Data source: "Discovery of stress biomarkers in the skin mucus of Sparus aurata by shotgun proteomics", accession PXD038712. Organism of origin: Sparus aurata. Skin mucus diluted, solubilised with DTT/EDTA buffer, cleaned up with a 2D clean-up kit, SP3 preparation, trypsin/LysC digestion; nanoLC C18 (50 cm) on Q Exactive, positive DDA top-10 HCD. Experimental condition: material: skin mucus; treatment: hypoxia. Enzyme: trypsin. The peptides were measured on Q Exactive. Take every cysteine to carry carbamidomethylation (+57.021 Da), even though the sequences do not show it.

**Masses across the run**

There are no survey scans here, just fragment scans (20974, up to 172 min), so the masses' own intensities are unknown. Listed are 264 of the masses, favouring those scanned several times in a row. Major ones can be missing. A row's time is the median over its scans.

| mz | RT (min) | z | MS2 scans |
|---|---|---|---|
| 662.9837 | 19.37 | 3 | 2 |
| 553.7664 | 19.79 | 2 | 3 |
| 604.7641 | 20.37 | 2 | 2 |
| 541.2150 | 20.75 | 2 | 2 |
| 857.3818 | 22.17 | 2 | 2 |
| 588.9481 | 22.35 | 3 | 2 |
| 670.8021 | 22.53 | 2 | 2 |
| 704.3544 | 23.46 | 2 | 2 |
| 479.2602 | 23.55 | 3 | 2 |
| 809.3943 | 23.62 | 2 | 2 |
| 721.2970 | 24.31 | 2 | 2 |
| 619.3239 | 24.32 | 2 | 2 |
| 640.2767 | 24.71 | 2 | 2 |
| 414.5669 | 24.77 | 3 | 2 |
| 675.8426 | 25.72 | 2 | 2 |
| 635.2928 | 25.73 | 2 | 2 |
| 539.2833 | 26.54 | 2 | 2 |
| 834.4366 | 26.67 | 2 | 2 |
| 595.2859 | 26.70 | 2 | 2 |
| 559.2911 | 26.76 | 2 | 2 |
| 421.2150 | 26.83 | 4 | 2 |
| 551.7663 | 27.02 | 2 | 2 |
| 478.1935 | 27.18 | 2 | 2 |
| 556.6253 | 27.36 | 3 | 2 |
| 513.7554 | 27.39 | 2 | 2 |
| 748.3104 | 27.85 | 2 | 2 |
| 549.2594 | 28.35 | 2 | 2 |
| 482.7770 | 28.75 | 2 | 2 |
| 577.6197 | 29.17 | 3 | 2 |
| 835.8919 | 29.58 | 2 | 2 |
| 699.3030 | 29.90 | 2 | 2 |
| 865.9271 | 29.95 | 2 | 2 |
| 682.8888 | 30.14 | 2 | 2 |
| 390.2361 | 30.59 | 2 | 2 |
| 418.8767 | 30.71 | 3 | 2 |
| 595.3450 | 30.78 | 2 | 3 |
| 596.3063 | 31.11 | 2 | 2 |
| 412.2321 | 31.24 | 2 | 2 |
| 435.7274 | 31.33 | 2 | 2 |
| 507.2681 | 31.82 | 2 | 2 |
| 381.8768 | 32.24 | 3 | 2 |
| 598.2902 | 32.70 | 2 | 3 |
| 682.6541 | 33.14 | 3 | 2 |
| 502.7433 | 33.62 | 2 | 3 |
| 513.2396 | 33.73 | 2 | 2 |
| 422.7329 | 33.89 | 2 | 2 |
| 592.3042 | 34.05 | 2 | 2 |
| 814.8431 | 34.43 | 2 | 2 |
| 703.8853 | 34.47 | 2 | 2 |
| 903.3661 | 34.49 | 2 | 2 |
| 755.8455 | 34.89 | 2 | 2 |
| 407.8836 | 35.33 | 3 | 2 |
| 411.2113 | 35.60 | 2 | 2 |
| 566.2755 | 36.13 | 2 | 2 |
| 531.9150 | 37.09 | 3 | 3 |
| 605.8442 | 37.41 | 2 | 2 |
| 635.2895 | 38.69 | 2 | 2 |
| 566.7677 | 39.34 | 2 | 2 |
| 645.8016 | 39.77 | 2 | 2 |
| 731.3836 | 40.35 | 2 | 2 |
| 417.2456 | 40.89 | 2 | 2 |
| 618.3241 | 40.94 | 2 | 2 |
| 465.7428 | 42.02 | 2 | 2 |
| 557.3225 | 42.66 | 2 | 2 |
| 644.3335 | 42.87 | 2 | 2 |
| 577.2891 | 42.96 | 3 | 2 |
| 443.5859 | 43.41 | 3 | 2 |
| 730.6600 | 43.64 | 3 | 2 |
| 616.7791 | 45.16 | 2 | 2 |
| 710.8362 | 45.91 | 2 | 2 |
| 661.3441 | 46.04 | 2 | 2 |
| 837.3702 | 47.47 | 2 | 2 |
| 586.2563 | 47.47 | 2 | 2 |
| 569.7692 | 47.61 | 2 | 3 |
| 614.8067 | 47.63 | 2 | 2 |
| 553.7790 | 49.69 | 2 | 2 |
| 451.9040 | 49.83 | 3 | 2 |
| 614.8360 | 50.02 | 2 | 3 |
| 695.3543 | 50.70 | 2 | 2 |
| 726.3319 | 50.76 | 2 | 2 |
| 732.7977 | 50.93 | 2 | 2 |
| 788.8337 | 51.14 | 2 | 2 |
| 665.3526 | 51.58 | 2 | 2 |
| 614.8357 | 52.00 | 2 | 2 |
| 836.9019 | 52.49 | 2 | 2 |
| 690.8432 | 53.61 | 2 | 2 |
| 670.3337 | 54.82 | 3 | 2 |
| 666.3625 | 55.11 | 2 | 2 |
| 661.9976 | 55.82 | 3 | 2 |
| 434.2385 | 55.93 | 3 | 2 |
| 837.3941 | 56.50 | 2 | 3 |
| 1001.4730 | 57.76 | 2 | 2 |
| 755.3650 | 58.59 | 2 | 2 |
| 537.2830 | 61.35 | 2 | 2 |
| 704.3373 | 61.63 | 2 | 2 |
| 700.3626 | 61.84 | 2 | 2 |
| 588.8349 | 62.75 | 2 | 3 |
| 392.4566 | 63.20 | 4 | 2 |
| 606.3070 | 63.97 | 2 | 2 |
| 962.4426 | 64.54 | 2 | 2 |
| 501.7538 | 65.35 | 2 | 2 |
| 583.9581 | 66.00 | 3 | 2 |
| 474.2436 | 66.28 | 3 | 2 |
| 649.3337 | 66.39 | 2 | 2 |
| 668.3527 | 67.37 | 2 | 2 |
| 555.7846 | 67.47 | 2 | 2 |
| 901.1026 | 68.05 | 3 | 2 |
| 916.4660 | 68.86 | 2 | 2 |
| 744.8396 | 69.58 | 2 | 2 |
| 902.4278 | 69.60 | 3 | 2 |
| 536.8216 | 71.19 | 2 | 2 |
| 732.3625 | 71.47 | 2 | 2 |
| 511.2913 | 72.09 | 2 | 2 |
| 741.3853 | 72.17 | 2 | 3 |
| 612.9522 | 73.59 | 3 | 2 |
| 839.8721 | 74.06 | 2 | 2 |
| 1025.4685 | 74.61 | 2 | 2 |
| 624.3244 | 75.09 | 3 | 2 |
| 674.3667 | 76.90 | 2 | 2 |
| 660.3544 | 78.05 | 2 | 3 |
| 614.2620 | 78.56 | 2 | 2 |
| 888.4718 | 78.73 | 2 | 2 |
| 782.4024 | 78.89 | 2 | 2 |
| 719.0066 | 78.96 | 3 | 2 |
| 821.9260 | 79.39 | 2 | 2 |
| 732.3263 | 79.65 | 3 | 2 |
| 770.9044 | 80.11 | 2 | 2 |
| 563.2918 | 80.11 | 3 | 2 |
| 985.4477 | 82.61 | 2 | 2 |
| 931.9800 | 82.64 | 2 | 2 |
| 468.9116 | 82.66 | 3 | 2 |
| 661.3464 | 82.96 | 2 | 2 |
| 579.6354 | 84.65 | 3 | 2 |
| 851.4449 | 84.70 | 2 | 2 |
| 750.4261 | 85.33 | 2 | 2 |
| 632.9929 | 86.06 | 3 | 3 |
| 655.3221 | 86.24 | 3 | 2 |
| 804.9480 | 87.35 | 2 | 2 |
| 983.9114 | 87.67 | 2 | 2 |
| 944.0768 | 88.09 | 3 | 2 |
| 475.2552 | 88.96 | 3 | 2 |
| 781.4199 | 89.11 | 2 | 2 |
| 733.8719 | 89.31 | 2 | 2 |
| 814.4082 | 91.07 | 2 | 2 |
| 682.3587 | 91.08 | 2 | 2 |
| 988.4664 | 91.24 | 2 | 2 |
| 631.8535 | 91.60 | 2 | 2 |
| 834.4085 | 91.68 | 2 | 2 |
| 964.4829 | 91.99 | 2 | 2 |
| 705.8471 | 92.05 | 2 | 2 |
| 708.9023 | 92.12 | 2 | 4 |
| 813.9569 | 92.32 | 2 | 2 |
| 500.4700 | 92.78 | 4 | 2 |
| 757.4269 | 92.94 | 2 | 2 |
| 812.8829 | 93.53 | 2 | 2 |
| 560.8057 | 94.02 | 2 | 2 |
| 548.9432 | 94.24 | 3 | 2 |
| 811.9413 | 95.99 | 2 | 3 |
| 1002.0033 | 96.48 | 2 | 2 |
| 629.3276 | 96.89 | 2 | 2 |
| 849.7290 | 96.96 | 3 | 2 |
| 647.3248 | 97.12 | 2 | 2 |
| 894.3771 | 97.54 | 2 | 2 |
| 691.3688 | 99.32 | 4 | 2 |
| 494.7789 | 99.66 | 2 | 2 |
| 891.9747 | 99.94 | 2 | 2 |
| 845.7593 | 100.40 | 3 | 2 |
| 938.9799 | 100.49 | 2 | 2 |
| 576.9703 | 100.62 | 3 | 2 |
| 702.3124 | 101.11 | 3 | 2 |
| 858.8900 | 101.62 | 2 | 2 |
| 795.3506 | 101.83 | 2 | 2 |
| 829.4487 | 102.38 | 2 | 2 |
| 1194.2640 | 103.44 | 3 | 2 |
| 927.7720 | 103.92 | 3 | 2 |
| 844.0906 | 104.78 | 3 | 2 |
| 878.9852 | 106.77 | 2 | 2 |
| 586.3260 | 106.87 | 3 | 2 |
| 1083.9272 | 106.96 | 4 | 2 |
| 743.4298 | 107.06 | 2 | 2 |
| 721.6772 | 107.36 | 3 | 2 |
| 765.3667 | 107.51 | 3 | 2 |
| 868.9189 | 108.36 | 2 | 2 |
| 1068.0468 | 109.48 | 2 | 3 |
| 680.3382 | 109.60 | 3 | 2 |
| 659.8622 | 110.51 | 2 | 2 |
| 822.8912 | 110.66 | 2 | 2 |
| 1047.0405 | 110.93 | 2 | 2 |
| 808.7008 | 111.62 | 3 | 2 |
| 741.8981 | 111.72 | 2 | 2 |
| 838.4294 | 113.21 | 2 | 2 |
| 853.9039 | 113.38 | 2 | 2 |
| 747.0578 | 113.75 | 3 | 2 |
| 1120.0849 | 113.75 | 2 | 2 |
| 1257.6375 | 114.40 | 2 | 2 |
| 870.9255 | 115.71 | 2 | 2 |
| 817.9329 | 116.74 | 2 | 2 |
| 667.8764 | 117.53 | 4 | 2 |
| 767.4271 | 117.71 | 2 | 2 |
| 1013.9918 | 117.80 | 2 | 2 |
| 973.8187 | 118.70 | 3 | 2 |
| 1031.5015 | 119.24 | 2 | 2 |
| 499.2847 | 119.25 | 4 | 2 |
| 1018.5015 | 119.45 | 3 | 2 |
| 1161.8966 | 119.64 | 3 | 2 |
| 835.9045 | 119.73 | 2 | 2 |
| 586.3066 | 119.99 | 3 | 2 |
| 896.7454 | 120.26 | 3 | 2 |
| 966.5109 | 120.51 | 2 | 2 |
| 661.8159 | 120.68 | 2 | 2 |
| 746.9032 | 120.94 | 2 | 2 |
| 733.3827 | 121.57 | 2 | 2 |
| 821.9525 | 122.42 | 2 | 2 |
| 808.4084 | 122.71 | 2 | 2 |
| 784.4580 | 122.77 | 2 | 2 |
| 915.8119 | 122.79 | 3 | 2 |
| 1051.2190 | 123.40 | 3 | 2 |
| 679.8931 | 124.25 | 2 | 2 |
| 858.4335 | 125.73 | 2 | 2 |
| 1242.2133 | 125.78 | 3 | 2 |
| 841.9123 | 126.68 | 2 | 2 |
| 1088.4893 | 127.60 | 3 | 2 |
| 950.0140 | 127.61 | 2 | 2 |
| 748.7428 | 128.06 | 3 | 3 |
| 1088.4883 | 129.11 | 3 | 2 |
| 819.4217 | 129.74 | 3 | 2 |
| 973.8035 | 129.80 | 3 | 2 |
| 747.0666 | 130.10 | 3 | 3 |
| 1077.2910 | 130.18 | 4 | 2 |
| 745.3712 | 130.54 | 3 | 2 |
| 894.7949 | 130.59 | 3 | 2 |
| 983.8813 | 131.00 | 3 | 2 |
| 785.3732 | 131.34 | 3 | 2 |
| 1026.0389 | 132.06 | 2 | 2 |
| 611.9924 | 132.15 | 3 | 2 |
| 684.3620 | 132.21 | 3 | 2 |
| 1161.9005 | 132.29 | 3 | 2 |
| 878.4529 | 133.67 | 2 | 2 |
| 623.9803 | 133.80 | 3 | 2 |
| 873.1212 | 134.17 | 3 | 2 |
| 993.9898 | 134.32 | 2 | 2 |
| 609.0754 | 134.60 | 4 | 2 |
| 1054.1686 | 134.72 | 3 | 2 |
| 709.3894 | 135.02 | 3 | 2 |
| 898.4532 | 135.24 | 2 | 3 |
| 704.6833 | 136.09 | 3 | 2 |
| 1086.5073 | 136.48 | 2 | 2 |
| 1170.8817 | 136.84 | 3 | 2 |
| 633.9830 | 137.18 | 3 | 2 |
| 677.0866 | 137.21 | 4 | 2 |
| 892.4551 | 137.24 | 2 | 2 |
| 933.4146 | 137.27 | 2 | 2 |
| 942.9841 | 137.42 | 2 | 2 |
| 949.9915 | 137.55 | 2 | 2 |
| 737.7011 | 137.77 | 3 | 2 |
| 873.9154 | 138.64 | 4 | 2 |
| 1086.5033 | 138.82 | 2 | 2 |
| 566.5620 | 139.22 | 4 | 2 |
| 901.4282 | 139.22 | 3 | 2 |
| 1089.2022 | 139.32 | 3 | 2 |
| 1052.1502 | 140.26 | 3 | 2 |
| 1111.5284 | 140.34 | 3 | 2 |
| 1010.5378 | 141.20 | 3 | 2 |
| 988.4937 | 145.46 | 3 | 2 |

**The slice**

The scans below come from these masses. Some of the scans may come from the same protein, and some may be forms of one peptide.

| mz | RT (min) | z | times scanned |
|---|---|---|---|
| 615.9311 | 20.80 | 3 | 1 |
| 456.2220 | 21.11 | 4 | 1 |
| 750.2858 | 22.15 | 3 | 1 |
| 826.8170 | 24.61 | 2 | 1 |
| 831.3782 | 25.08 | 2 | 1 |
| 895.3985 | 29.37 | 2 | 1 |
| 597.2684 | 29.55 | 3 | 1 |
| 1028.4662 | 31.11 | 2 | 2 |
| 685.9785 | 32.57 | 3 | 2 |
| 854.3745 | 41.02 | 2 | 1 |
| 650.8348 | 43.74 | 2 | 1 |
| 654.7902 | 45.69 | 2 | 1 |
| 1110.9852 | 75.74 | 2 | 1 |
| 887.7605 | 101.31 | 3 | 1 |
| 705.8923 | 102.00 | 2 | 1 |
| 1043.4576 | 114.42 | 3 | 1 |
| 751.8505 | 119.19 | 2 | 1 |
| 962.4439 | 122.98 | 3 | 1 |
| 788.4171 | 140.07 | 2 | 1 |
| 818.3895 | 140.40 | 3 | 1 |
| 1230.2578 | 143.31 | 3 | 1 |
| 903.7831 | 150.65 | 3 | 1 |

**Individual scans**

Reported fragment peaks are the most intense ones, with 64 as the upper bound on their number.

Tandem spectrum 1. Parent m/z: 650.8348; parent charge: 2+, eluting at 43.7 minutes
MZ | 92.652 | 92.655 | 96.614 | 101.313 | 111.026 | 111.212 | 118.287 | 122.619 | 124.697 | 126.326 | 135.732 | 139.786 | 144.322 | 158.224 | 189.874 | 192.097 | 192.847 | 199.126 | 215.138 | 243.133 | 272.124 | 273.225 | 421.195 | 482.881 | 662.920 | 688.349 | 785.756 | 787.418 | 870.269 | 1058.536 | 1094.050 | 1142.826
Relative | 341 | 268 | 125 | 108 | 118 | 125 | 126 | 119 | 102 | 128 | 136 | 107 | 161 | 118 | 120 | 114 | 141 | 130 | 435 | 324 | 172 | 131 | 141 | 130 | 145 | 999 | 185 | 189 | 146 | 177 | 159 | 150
Labelled peaks: none
Shortlist: no confident match

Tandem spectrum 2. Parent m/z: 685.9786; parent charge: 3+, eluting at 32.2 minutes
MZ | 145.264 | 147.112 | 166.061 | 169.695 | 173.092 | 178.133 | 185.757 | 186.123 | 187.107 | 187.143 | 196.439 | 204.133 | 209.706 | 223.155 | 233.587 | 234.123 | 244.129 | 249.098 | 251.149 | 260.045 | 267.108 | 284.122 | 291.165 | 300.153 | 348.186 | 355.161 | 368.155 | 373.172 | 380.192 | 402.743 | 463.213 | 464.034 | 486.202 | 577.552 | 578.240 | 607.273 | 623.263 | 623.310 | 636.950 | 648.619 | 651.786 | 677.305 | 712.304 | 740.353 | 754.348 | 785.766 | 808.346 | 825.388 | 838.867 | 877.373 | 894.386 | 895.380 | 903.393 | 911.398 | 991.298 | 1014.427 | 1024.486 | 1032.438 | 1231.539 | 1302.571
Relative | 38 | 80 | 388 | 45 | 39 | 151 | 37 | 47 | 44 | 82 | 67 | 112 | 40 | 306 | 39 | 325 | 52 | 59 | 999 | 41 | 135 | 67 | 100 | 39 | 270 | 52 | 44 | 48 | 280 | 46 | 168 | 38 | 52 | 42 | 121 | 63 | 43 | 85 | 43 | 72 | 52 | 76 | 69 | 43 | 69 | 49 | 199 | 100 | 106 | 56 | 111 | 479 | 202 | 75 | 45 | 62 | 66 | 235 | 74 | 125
Labelled peaks:
  147.112 y1 +K
  204.133 y2 +G
  291.165 y3 +S
  348.186 y4 +G
  463.213 y5 +D
  578.240 y6 +D
  677.305 y7 +V
  808.346 y8 +M
  895.380 y9 +S
  1032.438 y10 +H
  1231.539 y12 +AQ
  1302.571 y13 +A
  651.786 y13++
  838.867 y17++
  903.393 y18++ +E
  251.149 b2 +LH
  380.192 b3 +E
  623.310 b6 +TAA
  754.348 b7 +M
  825.388 b8 +A
  1024.486 b10 +AQ
  186.123 y2-H2O
  187.107 y2-NH3
  877.373 y9-H2O
  1014.427 y10-H2O
  894.386 y18-H2O++
  223.155 a2
  173.092 internal TA
  244.129 internal TAA
  249.098 internal HE-H2O
  267.108 internal HE
  368.155 internal HET
  373.172 internal ETAA
Shortlist: {"LHETAAMAAQHSMVDDGSGK": 0.99}
From: Scinderin like a (scinla, A0A671V0U3)

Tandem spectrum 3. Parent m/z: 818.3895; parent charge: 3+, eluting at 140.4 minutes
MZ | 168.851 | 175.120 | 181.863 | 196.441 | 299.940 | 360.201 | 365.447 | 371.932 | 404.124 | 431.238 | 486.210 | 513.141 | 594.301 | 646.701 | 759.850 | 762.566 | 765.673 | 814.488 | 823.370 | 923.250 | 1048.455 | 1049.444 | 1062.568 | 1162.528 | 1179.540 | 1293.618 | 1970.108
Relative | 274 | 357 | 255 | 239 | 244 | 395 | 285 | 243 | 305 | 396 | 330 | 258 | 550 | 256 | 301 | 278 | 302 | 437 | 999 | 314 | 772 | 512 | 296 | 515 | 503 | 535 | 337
Labelled peaks:
  175.120 y1 +R
  360.201 y3 +GQ
  431.238 y4 +A
  594.301 y5 +Y
  823.370 y7 +ND
  1179.540 y10 +NEL
  486.210 b4
  1048.455 b9
  1162.528 y10-NH3
Shortlist: {"FSNHASFQEILNELNDYAGQR": 0.90}
From: Thyroid hormone receptor interactor 10 (TRIP10, A0A671TZK2)

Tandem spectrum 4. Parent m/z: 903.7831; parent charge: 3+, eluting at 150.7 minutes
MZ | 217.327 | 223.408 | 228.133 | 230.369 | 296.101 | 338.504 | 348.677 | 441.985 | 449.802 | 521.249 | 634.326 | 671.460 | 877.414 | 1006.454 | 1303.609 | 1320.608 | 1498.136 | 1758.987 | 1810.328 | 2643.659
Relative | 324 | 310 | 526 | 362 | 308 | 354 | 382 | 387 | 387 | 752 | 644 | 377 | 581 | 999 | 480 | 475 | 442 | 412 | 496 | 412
Labelled peaks:
  521.249 y4
  634.326 y5 +L
  877.414 y7 +NE
  1006.454 y8 +E
  1320.608 y11 +NSL
  228.133 internal LN
Shortlist: {"YSLQLNQLQAMVNSLENELSQMR": 0.60}
From: Keratin 97 (LOC115578798, A0A671TRP5) (or a close relative), if the peptide is right

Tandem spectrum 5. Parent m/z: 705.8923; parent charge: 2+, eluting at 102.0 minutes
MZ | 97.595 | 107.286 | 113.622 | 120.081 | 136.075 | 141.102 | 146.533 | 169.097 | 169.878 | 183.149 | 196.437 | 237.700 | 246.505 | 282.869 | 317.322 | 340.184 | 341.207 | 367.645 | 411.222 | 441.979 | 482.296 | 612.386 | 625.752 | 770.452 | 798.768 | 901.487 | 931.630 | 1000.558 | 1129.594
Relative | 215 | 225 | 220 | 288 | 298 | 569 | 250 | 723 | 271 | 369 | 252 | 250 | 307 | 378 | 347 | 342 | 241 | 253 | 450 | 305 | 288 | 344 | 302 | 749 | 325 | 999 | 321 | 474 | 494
Labelled peaks:
  612.386 y5
  770.452 y7 +SA
  901.487 y8 +M
  1000.558 y9 +V
  1129.594 y10 +E
  169.097 b2 +AP
  411.222 b4 +LE
  141.102 a2
  340.184 internal PLE
Shortlist: {"APLEVMSAPNLLR": 0.99}
From: Complement C3-like (LOC115582857, A0A671YR33)

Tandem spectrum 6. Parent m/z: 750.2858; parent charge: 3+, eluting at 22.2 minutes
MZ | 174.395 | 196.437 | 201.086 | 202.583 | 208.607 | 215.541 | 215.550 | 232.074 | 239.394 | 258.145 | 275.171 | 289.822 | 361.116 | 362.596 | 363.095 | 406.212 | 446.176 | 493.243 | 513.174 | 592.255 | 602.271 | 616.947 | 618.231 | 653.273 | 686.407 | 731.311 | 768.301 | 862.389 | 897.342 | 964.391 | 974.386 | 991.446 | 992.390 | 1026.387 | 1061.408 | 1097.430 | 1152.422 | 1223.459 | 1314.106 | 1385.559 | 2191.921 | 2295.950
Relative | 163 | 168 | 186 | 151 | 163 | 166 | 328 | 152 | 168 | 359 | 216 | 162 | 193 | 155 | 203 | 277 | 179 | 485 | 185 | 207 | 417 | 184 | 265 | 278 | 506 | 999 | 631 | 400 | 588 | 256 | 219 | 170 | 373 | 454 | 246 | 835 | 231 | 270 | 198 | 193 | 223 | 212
Labelled peaks:
  275.171 y2 +QK
  406.212 y3 +M
  493.243 y4 +S
  653.273 y5 +C
  768.301 y6 +D
  897.342 y7 +E
  1026.387 y8 +E
  1097.430 y9 +A
  602.271 b5
  731.311 b6 +E
  446.176 b7++ +C
  992.390 b8 +T
  1152.422 b9 +C
  1223.459 b10 +A
  258.145 y2-NH3
  974.386 b8-H2O
  964.391 a8
  201.086 internal AE
  232.074 internal CA
  361.116 internal CAE
  363.095 internal DCS
Shortlist: {"LCRGDECTCAEEDCSMQK": 0.99}
From: Complement C3-like (LOC115582857, A0A671YR33)

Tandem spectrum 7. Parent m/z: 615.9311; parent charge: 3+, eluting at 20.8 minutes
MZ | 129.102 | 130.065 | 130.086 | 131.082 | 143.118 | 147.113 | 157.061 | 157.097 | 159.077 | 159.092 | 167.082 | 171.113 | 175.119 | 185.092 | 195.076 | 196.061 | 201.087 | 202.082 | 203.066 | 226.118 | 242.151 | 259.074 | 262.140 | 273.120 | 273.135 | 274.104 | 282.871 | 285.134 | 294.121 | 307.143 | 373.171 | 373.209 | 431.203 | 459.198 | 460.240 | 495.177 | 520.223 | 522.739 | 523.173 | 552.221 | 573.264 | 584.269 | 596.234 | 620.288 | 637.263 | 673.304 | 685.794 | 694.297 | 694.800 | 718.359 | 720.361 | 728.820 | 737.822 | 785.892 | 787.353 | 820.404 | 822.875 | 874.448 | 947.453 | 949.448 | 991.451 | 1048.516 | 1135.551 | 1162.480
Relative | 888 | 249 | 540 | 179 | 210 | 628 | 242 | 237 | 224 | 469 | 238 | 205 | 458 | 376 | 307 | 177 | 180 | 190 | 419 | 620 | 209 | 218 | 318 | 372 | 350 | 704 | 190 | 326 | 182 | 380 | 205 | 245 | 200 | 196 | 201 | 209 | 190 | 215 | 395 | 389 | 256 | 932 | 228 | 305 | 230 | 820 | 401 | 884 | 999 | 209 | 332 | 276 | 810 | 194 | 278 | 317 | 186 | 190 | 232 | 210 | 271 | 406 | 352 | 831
Labelled peaks:
  147.113 y1 +K
  262.140 y2 +D
  620.288 y5 +TQE
  1162.480 y10
  694.297 y12++ +PQ
  159.077 b2 +AS
  273.120 b3 +N
  459.198 b4 +W
  129.102 y1-H2O
  130.086 y1-NH3
  373.171 y3-H2O
  637.263 y11-NH3++
  131.082 a2
  431.203 a4
  159.092 imm W
  694.800 y12++ isotope
Shortlist: {"ASNWPQGSCTHTQEDK": 0.90}
From: a variant or close relative of F5/8 type C domain-containing protein (A0A671TNG7)

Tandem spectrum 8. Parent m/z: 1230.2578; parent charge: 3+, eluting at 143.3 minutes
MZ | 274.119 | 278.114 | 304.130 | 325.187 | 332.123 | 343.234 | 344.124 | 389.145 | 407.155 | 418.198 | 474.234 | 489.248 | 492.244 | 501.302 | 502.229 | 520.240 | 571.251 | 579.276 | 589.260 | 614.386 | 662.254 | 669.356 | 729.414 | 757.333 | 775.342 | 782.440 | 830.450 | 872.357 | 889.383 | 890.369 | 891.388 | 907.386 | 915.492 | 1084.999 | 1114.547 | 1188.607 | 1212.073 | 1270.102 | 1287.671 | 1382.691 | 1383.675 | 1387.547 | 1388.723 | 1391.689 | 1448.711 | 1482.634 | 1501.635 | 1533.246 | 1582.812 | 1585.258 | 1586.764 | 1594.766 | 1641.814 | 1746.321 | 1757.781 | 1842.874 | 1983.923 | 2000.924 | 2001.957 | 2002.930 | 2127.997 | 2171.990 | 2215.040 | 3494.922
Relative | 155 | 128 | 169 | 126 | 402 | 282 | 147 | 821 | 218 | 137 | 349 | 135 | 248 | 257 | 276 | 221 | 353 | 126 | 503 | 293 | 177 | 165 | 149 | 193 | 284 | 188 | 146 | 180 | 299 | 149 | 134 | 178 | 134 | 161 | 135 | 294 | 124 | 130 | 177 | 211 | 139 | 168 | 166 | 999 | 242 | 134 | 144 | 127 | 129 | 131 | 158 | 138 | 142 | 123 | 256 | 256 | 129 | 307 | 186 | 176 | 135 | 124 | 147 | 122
Labelled peaks:
  343.234 y3 +VPK
  501.302 y5 +SA
  614.386 y6 +I
  729.414 y7 +D
  915.492 y8 +W
  1188.607 y10 +CL
  1287.671 y11 +V
  1388.723 y12 +T
  1842.874 y16
  2000.924 y18 +SA
  1391.689 y26++
  1448.711 y27++ +N
  1585.258 y29++ +SW
  1641.814 y30++ +L
  407.155 b4
  520.240 b5 +L
  907.386 b8 +SWN
  1983.923 y18-NH3
  1382.691 y26-H2O++
  1533.246 y28-NH3++
  332.123 b3-H2O
  389.145 b4-H2O
  502.229 b5-H2O
  589.260 b6-H2O
  775.342 b7-H2O
  889.383 b8-H2O
  890.369 b8-NH3
  492.244 a5
  274.119 internal SW
  278.114 internal GYG
  325.187 internal PNL
  474.234 internal TVCL
Shortlist: {"EGYGLSWNPNLSGSLLSASDDHTVCLWDISAVPK": 0.90}
From: RB binding protein 7, chromatin remodeling factor (RBBP7, A0A671U9S8)

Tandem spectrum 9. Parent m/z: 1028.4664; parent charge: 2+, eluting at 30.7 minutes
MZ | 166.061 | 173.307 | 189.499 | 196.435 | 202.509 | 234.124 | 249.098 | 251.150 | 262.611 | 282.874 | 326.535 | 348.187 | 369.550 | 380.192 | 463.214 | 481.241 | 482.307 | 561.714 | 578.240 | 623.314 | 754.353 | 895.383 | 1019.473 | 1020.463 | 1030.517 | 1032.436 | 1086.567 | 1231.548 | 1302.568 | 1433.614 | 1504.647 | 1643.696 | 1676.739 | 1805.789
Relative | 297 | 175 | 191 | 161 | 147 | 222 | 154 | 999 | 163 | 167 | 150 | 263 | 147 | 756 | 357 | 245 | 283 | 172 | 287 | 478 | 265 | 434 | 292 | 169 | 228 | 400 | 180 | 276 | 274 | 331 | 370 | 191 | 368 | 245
Same neutral mass as scan 2, in a different charge state. Recurring here: that scan's b7, y4, y5, y6, y9, y10, y12 and y13.
Labelled peaks:
  348.187 y4
  463.214 y5 +D
  578.240 y6 +D
  895.383 y9 +SMV
  1032.436 y10 +H
  1231.548 y12 +AQ
  1302.568 y13 +A
  1433.614 y14 +M
  1504.647 y15 +A
  1676.739 y17 +TA
  1805.789 y18 +E
  251.150 b2 +LH
  380.192 b3 +E
  481.241 b4 +T
  623.314 b6 +AA
  754.353 b7 +M
Shortlist: {"LHETAAMAAQHSMVDDGSGK": 0.99}
From: Scinderin like a (scinla, A0A671V0U3)

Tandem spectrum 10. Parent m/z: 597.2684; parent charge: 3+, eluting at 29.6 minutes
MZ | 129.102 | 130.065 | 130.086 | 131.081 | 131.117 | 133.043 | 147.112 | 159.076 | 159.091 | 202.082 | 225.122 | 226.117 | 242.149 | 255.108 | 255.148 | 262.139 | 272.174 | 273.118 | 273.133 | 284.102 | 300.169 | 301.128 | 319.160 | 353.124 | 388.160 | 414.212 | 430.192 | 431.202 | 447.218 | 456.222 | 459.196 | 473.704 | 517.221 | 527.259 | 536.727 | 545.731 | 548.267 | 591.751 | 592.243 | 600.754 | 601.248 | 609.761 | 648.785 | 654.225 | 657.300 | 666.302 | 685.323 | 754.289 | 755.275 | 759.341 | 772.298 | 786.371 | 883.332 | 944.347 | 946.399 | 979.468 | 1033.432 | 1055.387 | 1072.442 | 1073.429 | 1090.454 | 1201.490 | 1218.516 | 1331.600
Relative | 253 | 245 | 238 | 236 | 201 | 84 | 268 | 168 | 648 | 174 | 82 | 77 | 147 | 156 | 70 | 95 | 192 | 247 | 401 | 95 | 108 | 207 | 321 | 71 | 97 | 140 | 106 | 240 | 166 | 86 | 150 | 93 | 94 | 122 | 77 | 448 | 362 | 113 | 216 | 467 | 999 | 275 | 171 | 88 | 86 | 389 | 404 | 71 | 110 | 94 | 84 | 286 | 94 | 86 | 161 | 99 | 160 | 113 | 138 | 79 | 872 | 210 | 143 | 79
Labelled peaks:
  147.112 y1 +K
  262.139 y2 +D
  319.160 y3 +G
  447.218 y4 +Q
  548.267 y5 +T
  685.323 y6 +H
  786.371 y7 +T
  946.399 y8 +C
  473.704 y8++
  1033.432 y9 +S
  517.221 y9++
  1090.454 y10 +G
  545.731 y10++
  1218.516 y11 +Q
  609.761 y11++
  1331.600 y12 +L
  666.302 y12++
  759.341 y13++ +W
  159.076 b2 +AS
  273.118 b3 +N
  459.196 b4 +W
  129.102 y1-H2O
  130.086 y1-NH3
  430.192 y4-NH3
  1072.442 y10-H2O
  1073.429 y10-NH3
  536.727 y10-H2O++
  1201.490 y11-NH3
  600.754 y11-H2O++
  601.248 y11-NH3++
  657.300 y12-H2O++
  255.108 b3-H2O
  131.081 a2
  431.202 a4
  202.082 internal SN
  242.149 internal LQ
  272.174 internal WL-CO
  273.133 internal NW-CO
  300.169 internal WL
  301.128 internal NW
  388.160 internal SNW
  414.212 internal NWL
  133.043 imm C(cam)
  159.091 imm W
Shortlist: {"ASNWLQGSCTHTQGDK": 0.99}
From: a variant or close relative of F5/8 type C domain-containing protein (A0A671TNG7)

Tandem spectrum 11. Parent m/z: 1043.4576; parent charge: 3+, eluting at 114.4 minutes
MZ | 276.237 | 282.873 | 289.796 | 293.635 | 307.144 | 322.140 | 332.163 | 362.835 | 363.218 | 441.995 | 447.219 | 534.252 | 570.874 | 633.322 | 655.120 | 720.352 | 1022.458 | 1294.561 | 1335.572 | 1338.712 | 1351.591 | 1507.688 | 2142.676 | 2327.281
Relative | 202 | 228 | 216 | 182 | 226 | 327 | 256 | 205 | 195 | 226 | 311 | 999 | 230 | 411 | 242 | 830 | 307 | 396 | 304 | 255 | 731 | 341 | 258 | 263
Labelled peaks:
  447.219 y4
  534.252 y5 +S
  633.322 y6 +V
  720.352 y7 +S
  1022.458 y10 +NGM
  1294.561 y13 +GTN
  1351.591 y14 +G
  1507.688 y16 +GV
  332.163 b3-H2O
  322.140 internal SYA
Shortlist: {"VSYASDGLDGMAGSFYGVGGTNNGMSVSGNEK": 0.90}
From: Keratin 97 (LOC115578798, A0A671TRP5) (or a close relative)

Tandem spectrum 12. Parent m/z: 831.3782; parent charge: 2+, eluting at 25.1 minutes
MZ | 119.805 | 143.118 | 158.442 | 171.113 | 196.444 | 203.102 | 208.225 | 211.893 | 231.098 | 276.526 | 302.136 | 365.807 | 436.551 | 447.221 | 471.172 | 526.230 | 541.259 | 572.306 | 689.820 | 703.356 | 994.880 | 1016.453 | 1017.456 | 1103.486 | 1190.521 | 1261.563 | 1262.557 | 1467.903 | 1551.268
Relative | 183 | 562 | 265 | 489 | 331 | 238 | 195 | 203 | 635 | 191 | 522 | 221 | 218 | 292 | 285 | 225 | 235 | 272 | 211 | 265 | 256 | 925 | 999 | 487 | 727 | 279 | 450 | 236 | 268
Labelled peaks:
  447.221 y4
  1016.453 y9
  1103.486 y10 +S
  1190.521 y11 +S
  1261.563 y12 +A
  171.113 b2 +AV
  541.259 b6-H2O
  143.118 a2
  302.136 internal TEA
  471.172 internal PDEE
  1017.456 y9 isotope
Shortlist: {"AVTEASSPDEEVGNEK": 0.90}
From: DNA ligase (LIG1, A0A671URF9)

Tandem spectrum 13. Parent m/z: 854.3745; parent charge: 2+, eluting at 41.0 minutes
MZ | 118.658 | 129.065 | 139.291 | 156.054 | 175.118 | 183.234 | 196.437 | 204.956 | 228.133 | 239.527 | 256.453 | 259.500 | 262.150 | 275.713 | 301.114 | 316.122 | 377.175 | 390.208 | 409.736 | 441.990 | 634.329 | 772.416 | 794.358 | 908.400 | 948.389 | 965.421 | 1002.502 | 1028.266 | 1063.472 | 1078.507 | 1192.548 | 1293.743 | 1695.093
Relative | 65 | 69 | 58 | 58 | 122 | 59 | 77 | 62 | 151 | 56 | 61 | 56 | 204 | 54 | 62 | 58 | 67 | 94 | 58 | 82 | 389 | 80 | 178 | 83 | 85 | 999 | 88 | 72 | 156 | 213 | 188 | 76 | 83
Labelled peaks:
  175.118 y1 +R
  390.208 y3 +SQ
  634.329 y5 +PF
  794.358 y6 +C
  908.400 y7 +N
  965.421 y8 +G
  1078.507 y9 +I
  1192.548 y10 +N
  129.065 b2 +AG
  948.389 y8-NH3
  228.133 internal NI
  301.114 internal DGQ
Shortlist: {"AGSDGQNIGNCPFSQR": 0.90}
From: Chloride intracellular channel protein (CLIC1, A0A671WYM6)

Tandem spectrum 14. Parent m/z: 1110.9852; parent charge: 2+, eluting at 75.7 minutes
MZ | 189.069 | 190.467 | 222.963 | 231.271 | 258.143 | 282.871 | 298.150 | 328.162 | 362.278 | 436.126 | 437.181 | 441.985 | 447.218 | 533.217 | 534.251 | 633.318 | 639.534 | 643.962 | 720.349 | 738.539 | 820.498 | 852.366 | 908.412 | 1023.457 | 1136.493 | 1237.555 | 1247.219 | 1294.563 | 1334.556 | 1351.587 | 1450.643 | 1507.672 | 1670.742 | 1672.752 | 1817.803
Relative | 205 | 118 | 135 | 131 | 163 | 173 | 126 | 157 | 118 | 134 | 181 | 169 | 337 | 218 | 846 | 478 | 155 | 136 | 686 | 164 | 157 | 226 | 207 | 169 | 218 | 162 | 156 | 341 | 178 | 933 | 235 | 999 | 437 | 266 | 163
Relative to scan 11, this peptide measures about 907.40 Da lighter. Shared peaks include that scan's y4, y5, y6, y7, y13, y14 and y16.
Labelled peaks:
  447.218 y4
  534.251 y5 +S
  633.318 y6 +V
  720.349 y7 +S
  908.412 y9 +GM
  1136.493 y11 +NN
  1237.555 y12 +T
  1294.563 y13 +G
  1351.587 y14 +G
  1450.643 y15 +V
  1507.672 y16 +G
  1670.742 y17 +Y
  1817.803 y18 +F
  189.069 b2 +GM
  258.143 y2-H2O
  1334.556 y14-NH3
  533.217 b6-H2O
  852.366 b9-H2O
Shortlist: {"GMAGSFYGVGGTNNGMSVSGNEK": 0.99}
From: Keratin 97 (LOC115578798, A0A671TRP5) (or a close relative)

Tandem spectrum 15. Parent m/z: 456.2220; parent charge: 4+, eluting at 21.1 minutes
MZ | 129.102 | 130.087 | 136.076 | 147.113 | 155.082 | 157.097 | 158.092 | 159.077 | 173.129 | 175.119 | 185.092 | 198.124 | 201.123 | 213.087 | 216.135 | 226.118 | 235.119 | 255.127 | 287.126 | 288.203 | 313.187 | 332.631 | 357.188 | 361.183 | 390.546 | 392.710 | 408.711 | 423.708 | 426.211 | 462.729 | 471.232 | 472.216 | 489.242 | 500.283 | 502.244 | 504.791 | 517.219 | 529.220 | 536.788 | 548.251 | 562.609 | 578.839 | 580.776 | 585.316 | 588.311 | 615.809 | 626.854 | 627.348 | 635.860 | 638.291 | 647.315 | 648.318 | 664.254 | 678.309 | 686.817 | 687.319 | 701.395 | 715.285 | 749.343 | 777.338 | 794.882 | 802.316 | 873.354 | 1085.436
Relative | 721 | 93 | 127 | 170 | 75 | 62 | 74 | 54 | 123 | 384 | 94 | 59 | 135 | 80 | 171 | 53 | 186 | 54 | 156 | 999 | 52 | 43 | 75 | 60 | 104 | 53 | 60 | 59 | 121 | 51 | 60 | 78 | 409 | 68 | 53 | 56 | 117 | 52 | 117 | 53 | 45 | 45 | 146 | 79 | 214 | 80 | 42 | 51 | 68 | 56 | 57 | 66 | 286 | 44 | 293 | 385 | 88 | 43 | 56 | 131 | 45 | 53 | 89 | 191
Labelled peaks:
  175.119 y1 +R
  288.203 y2 +L
  500.283 y4 +PD
  408.711 y6++ +CR
  580.776 y10++
  638.291 y11++ +D
  686.817 y12++ +P
  235.119 b2 +HP
  158.092 y1-NH3
  678.309 y12-NH3++
  313.187 internal PSK
  529.220 internal CRPD
  687.319 y12++ isotope
Shortlist: {"HPSKPDASGECRPDLR": 0.99}
From: RB binding protein 7, chromatin remodeling factor (RBBP7, A0A671U9S8)

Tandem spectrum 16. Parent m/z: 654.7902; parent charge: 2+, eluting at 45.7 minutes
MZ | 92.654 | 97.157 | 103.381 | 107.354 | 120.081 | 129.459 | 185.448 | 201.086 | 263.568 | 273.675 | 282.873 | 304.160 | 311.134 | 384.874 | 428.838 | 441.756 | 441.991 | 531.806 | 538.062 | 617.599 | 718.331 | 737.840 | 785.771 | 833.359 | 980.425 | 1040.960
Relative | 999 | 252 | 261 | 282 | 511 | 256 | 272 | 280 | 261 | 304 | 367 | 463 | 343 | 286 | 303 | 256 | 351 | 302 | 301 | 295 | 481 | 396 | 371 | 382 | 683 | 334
Labelled peaks:
  304.160 y2 +ER
  718.331 y6
  833.359 y7 +D
  980.425 y8 +F
  201.086 b2 +EA
  311.134 b4-H2O
  120.081 imm F
Shortlist: {"EAGAFDDAVEER": 0.90}
From: RB binding protein 7, chromatin remodeling factor (RBBP7, A0A671U9S8)

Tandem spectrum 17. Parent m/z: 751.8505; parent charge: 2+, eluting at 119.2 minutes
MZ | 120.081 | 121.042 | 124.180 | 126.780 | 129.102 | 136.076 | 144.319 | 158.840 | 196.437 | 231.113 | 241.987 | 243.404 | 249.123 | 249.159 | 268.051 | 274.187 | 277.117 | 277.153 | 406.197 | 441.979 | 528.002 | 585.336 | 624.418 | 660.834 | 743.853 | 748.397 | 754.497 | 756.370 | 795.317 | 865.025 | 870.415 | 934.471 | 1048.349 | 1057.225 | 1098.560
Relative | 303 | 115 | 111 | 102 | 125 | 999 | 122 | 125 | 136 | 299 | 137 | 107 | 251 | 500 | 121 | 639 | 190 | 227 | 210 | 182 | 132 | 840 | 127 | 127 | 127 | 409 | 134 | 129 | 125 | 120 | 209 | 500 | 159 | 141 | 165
Labelled peaks:
  274.187 y2 +VR
  585.336 y5 +PVD
  748.397 y6 +Y
  934.471 y7 +W
  277.117 b2 +EF
  249.123 a2
  120.081 imm F
  136.076 imm Y
Shortlist: {"EFEYWYPVDVR": 0.99}
From: Leucine--tRNA ligase, cytoplasmic (LARS1, A0A671UWT6)

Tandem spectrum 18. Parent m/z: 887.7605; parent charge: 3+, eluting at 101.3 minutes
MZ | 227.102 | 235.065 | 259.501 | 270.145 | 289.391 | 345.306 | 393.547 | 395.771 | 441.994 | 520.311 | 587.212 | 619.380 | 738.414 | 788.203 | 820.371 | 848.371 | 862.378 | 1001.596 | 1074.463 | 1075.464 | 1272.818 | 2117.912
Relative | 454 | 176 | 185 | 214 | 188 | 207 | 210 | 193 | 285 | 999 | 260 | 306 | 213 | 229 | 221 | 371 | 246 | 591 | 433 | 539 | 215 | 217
Labelled peaks:
  520.311 y4
  619.380 y5 +V
  1001.596 y9
  848.371 b7
  1074.463 b9 +PE
  820.371 a7
  270.145 internal PTA
  587.212 internal PEMGGD
  1075.464 b9 isotope
Shortlist: {"YCRPEAAPEPEMGGDPTAIVPYLK": 0.60}
From: a variant or close relative of Signal transducer and activator of transcription (STAT3, A0A671XUB0), if the peptide is right

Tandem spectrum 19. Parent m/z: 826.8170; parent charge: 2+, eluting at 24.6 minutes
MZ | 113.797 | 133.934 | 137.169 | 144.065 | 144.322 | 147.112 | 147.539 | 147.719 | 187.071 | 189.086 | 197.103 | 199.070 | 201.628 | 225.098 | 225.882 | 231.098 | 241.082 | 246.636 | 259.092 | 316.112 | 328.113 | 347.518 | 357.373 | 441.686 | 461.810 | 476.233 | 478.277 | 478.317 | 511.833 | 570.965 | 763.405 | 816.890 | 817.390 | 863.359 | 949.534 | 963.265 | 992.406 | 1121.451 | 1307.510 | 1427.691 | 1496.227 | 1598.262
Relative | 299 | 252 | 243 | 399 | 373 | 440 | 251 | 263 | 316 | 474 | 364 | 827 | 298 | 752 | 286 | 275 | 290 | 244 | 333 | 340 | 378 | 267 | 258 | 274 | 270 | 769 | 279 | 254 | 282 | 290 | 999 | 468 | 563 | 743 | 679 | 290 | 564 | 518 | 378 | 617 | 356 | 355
Labelled peaks: none
Shortlist: unknown

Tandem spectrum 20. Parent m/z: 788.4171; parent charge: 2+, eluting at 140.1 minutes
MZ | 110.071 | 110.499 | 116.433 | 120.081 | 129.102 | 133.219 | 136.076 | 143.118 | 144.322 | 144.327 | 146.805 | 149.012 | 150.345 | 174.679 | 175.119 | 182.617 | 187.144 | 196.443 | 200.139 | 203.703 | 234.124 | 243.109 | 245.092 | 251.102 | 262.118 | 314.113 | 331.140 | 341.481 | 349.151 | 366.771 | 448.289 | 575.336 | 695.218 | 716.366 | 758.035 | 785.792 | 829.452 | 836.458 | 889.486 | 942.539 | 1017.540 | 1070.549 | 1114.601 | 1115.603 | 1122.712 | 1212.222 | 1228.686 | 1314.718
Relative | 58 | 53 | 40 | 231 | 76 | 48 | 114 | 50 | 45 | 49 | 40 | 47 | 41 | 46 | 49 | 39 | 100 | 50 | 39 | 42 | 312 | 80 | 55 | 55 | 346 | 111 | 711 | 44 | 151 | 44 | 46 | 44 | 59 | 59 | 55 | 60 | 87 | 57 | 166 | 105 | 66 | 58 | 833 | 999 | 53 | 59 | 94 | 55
Labelled peaks:
  175.119 y1 +R
  889.486 y7
  1017.540 y8 +Q
  1114.601 y9 +P
  1314.718 y11 +SI
  262.118 b2 +NF
  349.151 b3 +S
  245.092 b2-NH3
  331.140 b3-H2O
  234.124 a2
  120.081 imm F
  1115.603 y9 isotope
Shortlist: {"NFSIPQSLTNLWR": 0.99}
From: Chloride intracellular channel protein (CLIC1, A0A671WYM6)

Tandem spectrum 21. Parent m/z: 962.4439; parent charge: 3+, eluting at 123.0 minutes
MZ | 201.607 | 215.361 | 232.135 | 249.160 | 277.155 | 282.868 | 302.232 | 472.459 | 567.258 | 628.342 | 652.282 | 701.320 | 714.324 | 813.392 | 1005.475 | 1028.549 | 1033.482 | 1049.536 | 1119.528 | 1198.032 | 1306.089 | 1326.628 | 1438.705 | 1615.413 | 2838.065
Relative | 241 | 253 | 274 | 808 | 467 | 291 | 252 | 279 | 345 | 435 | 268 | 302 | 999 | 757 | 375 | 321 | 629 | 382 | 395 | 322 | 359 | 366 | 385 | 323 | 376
Labelled peaks:
  567.258 y5
  714.324 y6 +F
  813.392 y7 +V
  1033.482 y9 +GY
  1198.032 y21++
  277.155 b2 +YL
  249.160 a2
Shortlist: {"YLTLNAQRPDGMFTEDGYVFSSSMR": 0.90}
From: Complement C3-like (LOC115582857, A0A671YR33)

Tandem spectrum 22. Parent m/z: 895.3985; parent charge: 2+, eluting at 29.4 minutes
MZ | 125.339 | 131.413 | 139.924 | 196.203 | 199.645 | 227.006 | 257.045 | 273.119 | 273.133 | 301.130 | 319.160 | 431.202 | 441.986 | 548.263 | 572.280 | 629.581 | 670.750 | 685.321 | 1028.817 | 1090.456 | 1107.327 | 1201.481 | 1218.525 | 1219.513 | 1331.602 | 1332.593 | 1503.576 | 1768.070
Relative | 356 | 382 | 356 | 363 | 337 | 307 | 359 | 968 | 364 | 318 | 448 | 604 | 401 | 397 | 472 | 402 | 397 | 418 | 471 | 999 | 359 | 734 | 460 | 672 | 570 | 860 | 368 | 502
Same neutral mass as scan 10, in a different charge state and at about the same time. The peaks in common include scan 10's b3, y3, y5, y6, y10, y11 and y12.
Labelled peaks:
  319.160 y3 +GDK
  548.263 y5 +TQ
  685.321 y6 +H
  1090.456 y10
  1218.525 y11 +Q
  1331.602 y12 +L
  273.119 b3 +ASN
  572.280 b5 +WL
  1201.481 y11-NH3
  273.133 internal NW-CO
  301.130 internal NW
Shortlist: {"ASNWLQGSCTHTQGDK": 0.90}
From: a variant or close relative of F5/8 type C domain-containing protein (A0A671TNG7)

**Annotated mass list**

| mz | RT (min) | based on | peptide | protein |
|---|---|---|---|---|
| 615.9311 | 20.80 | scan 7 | ASNWPQGSCTHTQEDK | a variant or close relative of F5/8 type C domain-containing protein (A0A671TNG7) |
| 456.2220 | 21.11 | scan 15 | HPSKPDASGECRPDLR | RBBP7 |
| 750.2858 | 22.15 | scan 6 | LCRGDECTCAEEDCSMQK | Complement C3-like (A0A671YR33) |
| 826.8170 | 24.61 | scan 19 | no label | - |
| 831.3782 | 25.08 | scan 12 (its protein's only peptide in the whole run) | AVTEASSPDEEVGNEK | LIG1 (rests on one peptide) |
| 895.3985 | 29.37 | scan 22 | ASNWLQGSCTHTQGDK | a variant or close relative of F5/8 type C domain-containing protein (A0A671TNG7) |
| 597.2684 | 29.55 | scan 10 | ASNWLQGSCTHTQGDK | a variant or close relative of F5/8 type C domain-containing protein (A0A671TNG7) |
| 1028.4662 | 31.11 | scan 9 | LHETAAMAAQHSMVDDGSGK | scinla |
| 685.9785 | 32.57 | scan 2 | LHETAAMAAQHSMVDDGSGK | scinla |
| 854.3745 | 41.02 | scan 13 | AGSDGQNIGNCPFSQR | CLIC1 |
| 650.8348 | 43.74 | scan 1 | no label | - |
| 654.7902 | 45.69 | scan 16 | EAGAFDDAVEER | RBBP7 |
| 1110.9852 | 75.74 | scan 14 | GMAGSFYGVGGTNNGMSVSGNEK | Keratin 97 (A0A671TRP5) (or a close relative) |
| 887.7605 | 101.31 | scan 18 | YCRPEAAPEPEMGGDPTAIVPYLK (uncertain) | a variant or close relative of STAT3, if the peptide is right |
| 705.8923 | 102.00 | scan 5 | APLEVMSAPNLLR | Complement C3-like (A0A671YR33) |
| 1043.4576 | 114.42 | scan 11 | VSYASDGLDGMAGSFYGVGGTNNGMSVSGNEK | Keratin 97 (A0A671TRP5) (or a close relative) |
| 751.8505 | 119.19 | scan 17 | EFEYWYPVDVR | LARS1 |
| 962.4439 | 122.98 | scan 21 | YLTLNAQRPDGMFTEDGYVFSSSMR | Complement C3-like (A0A671YR33) |
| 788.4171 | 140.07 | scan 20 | NFSIPQSLTNLWR | CLIC1 |
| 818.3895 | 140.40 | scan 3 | FSNHASFQEILNELNDYAGQR | TRIP10 |
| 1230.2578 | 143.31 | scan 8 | EGYGLSWNPNLSGSLLSASDDHTVCLWDISAVPK | RBBP7 |
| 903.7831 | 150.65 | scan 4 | YSLQLNQLQAMVNSLENELSQMR (uncertain) | Keratin 97 (A0A671TRP5) (or a close relative), if the peptide is right |

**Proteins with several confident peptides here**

- Scans 5, 6 and 21: 3 peptides of Complement C3-like (LOC115582857, A0A671YR33). These scans cover residues 24-36, 1099-1123 and 1489-1506 of its 1654 residues.
- Scans 7, 10 and 22: 2 peptides of F5/8 type C domain-containing protein (A0A671TNG7) or of its close relatives.
- Scans 8, 15 and 16: 3 peptides of RB binding protein 7, chromatin remodeling factor (RBBP7, A0A671U9S8). These scans cover residues 5-16, 158-173 and 180-213 of its 425 residues.
- Scans 11 and 14: 2 peptides of Keratin 97 (LOC115578798, A0A671TRP5). These scans cover residues 38-69 of its 430 residues. Scan 4 may belong here too.
- Scans 13 and 20: 2 peptides of Chloride intracellular channel protein (CLIC1, A0A671WYM6). These scans cover residues 15-30 and 197-209 of its 244 residues.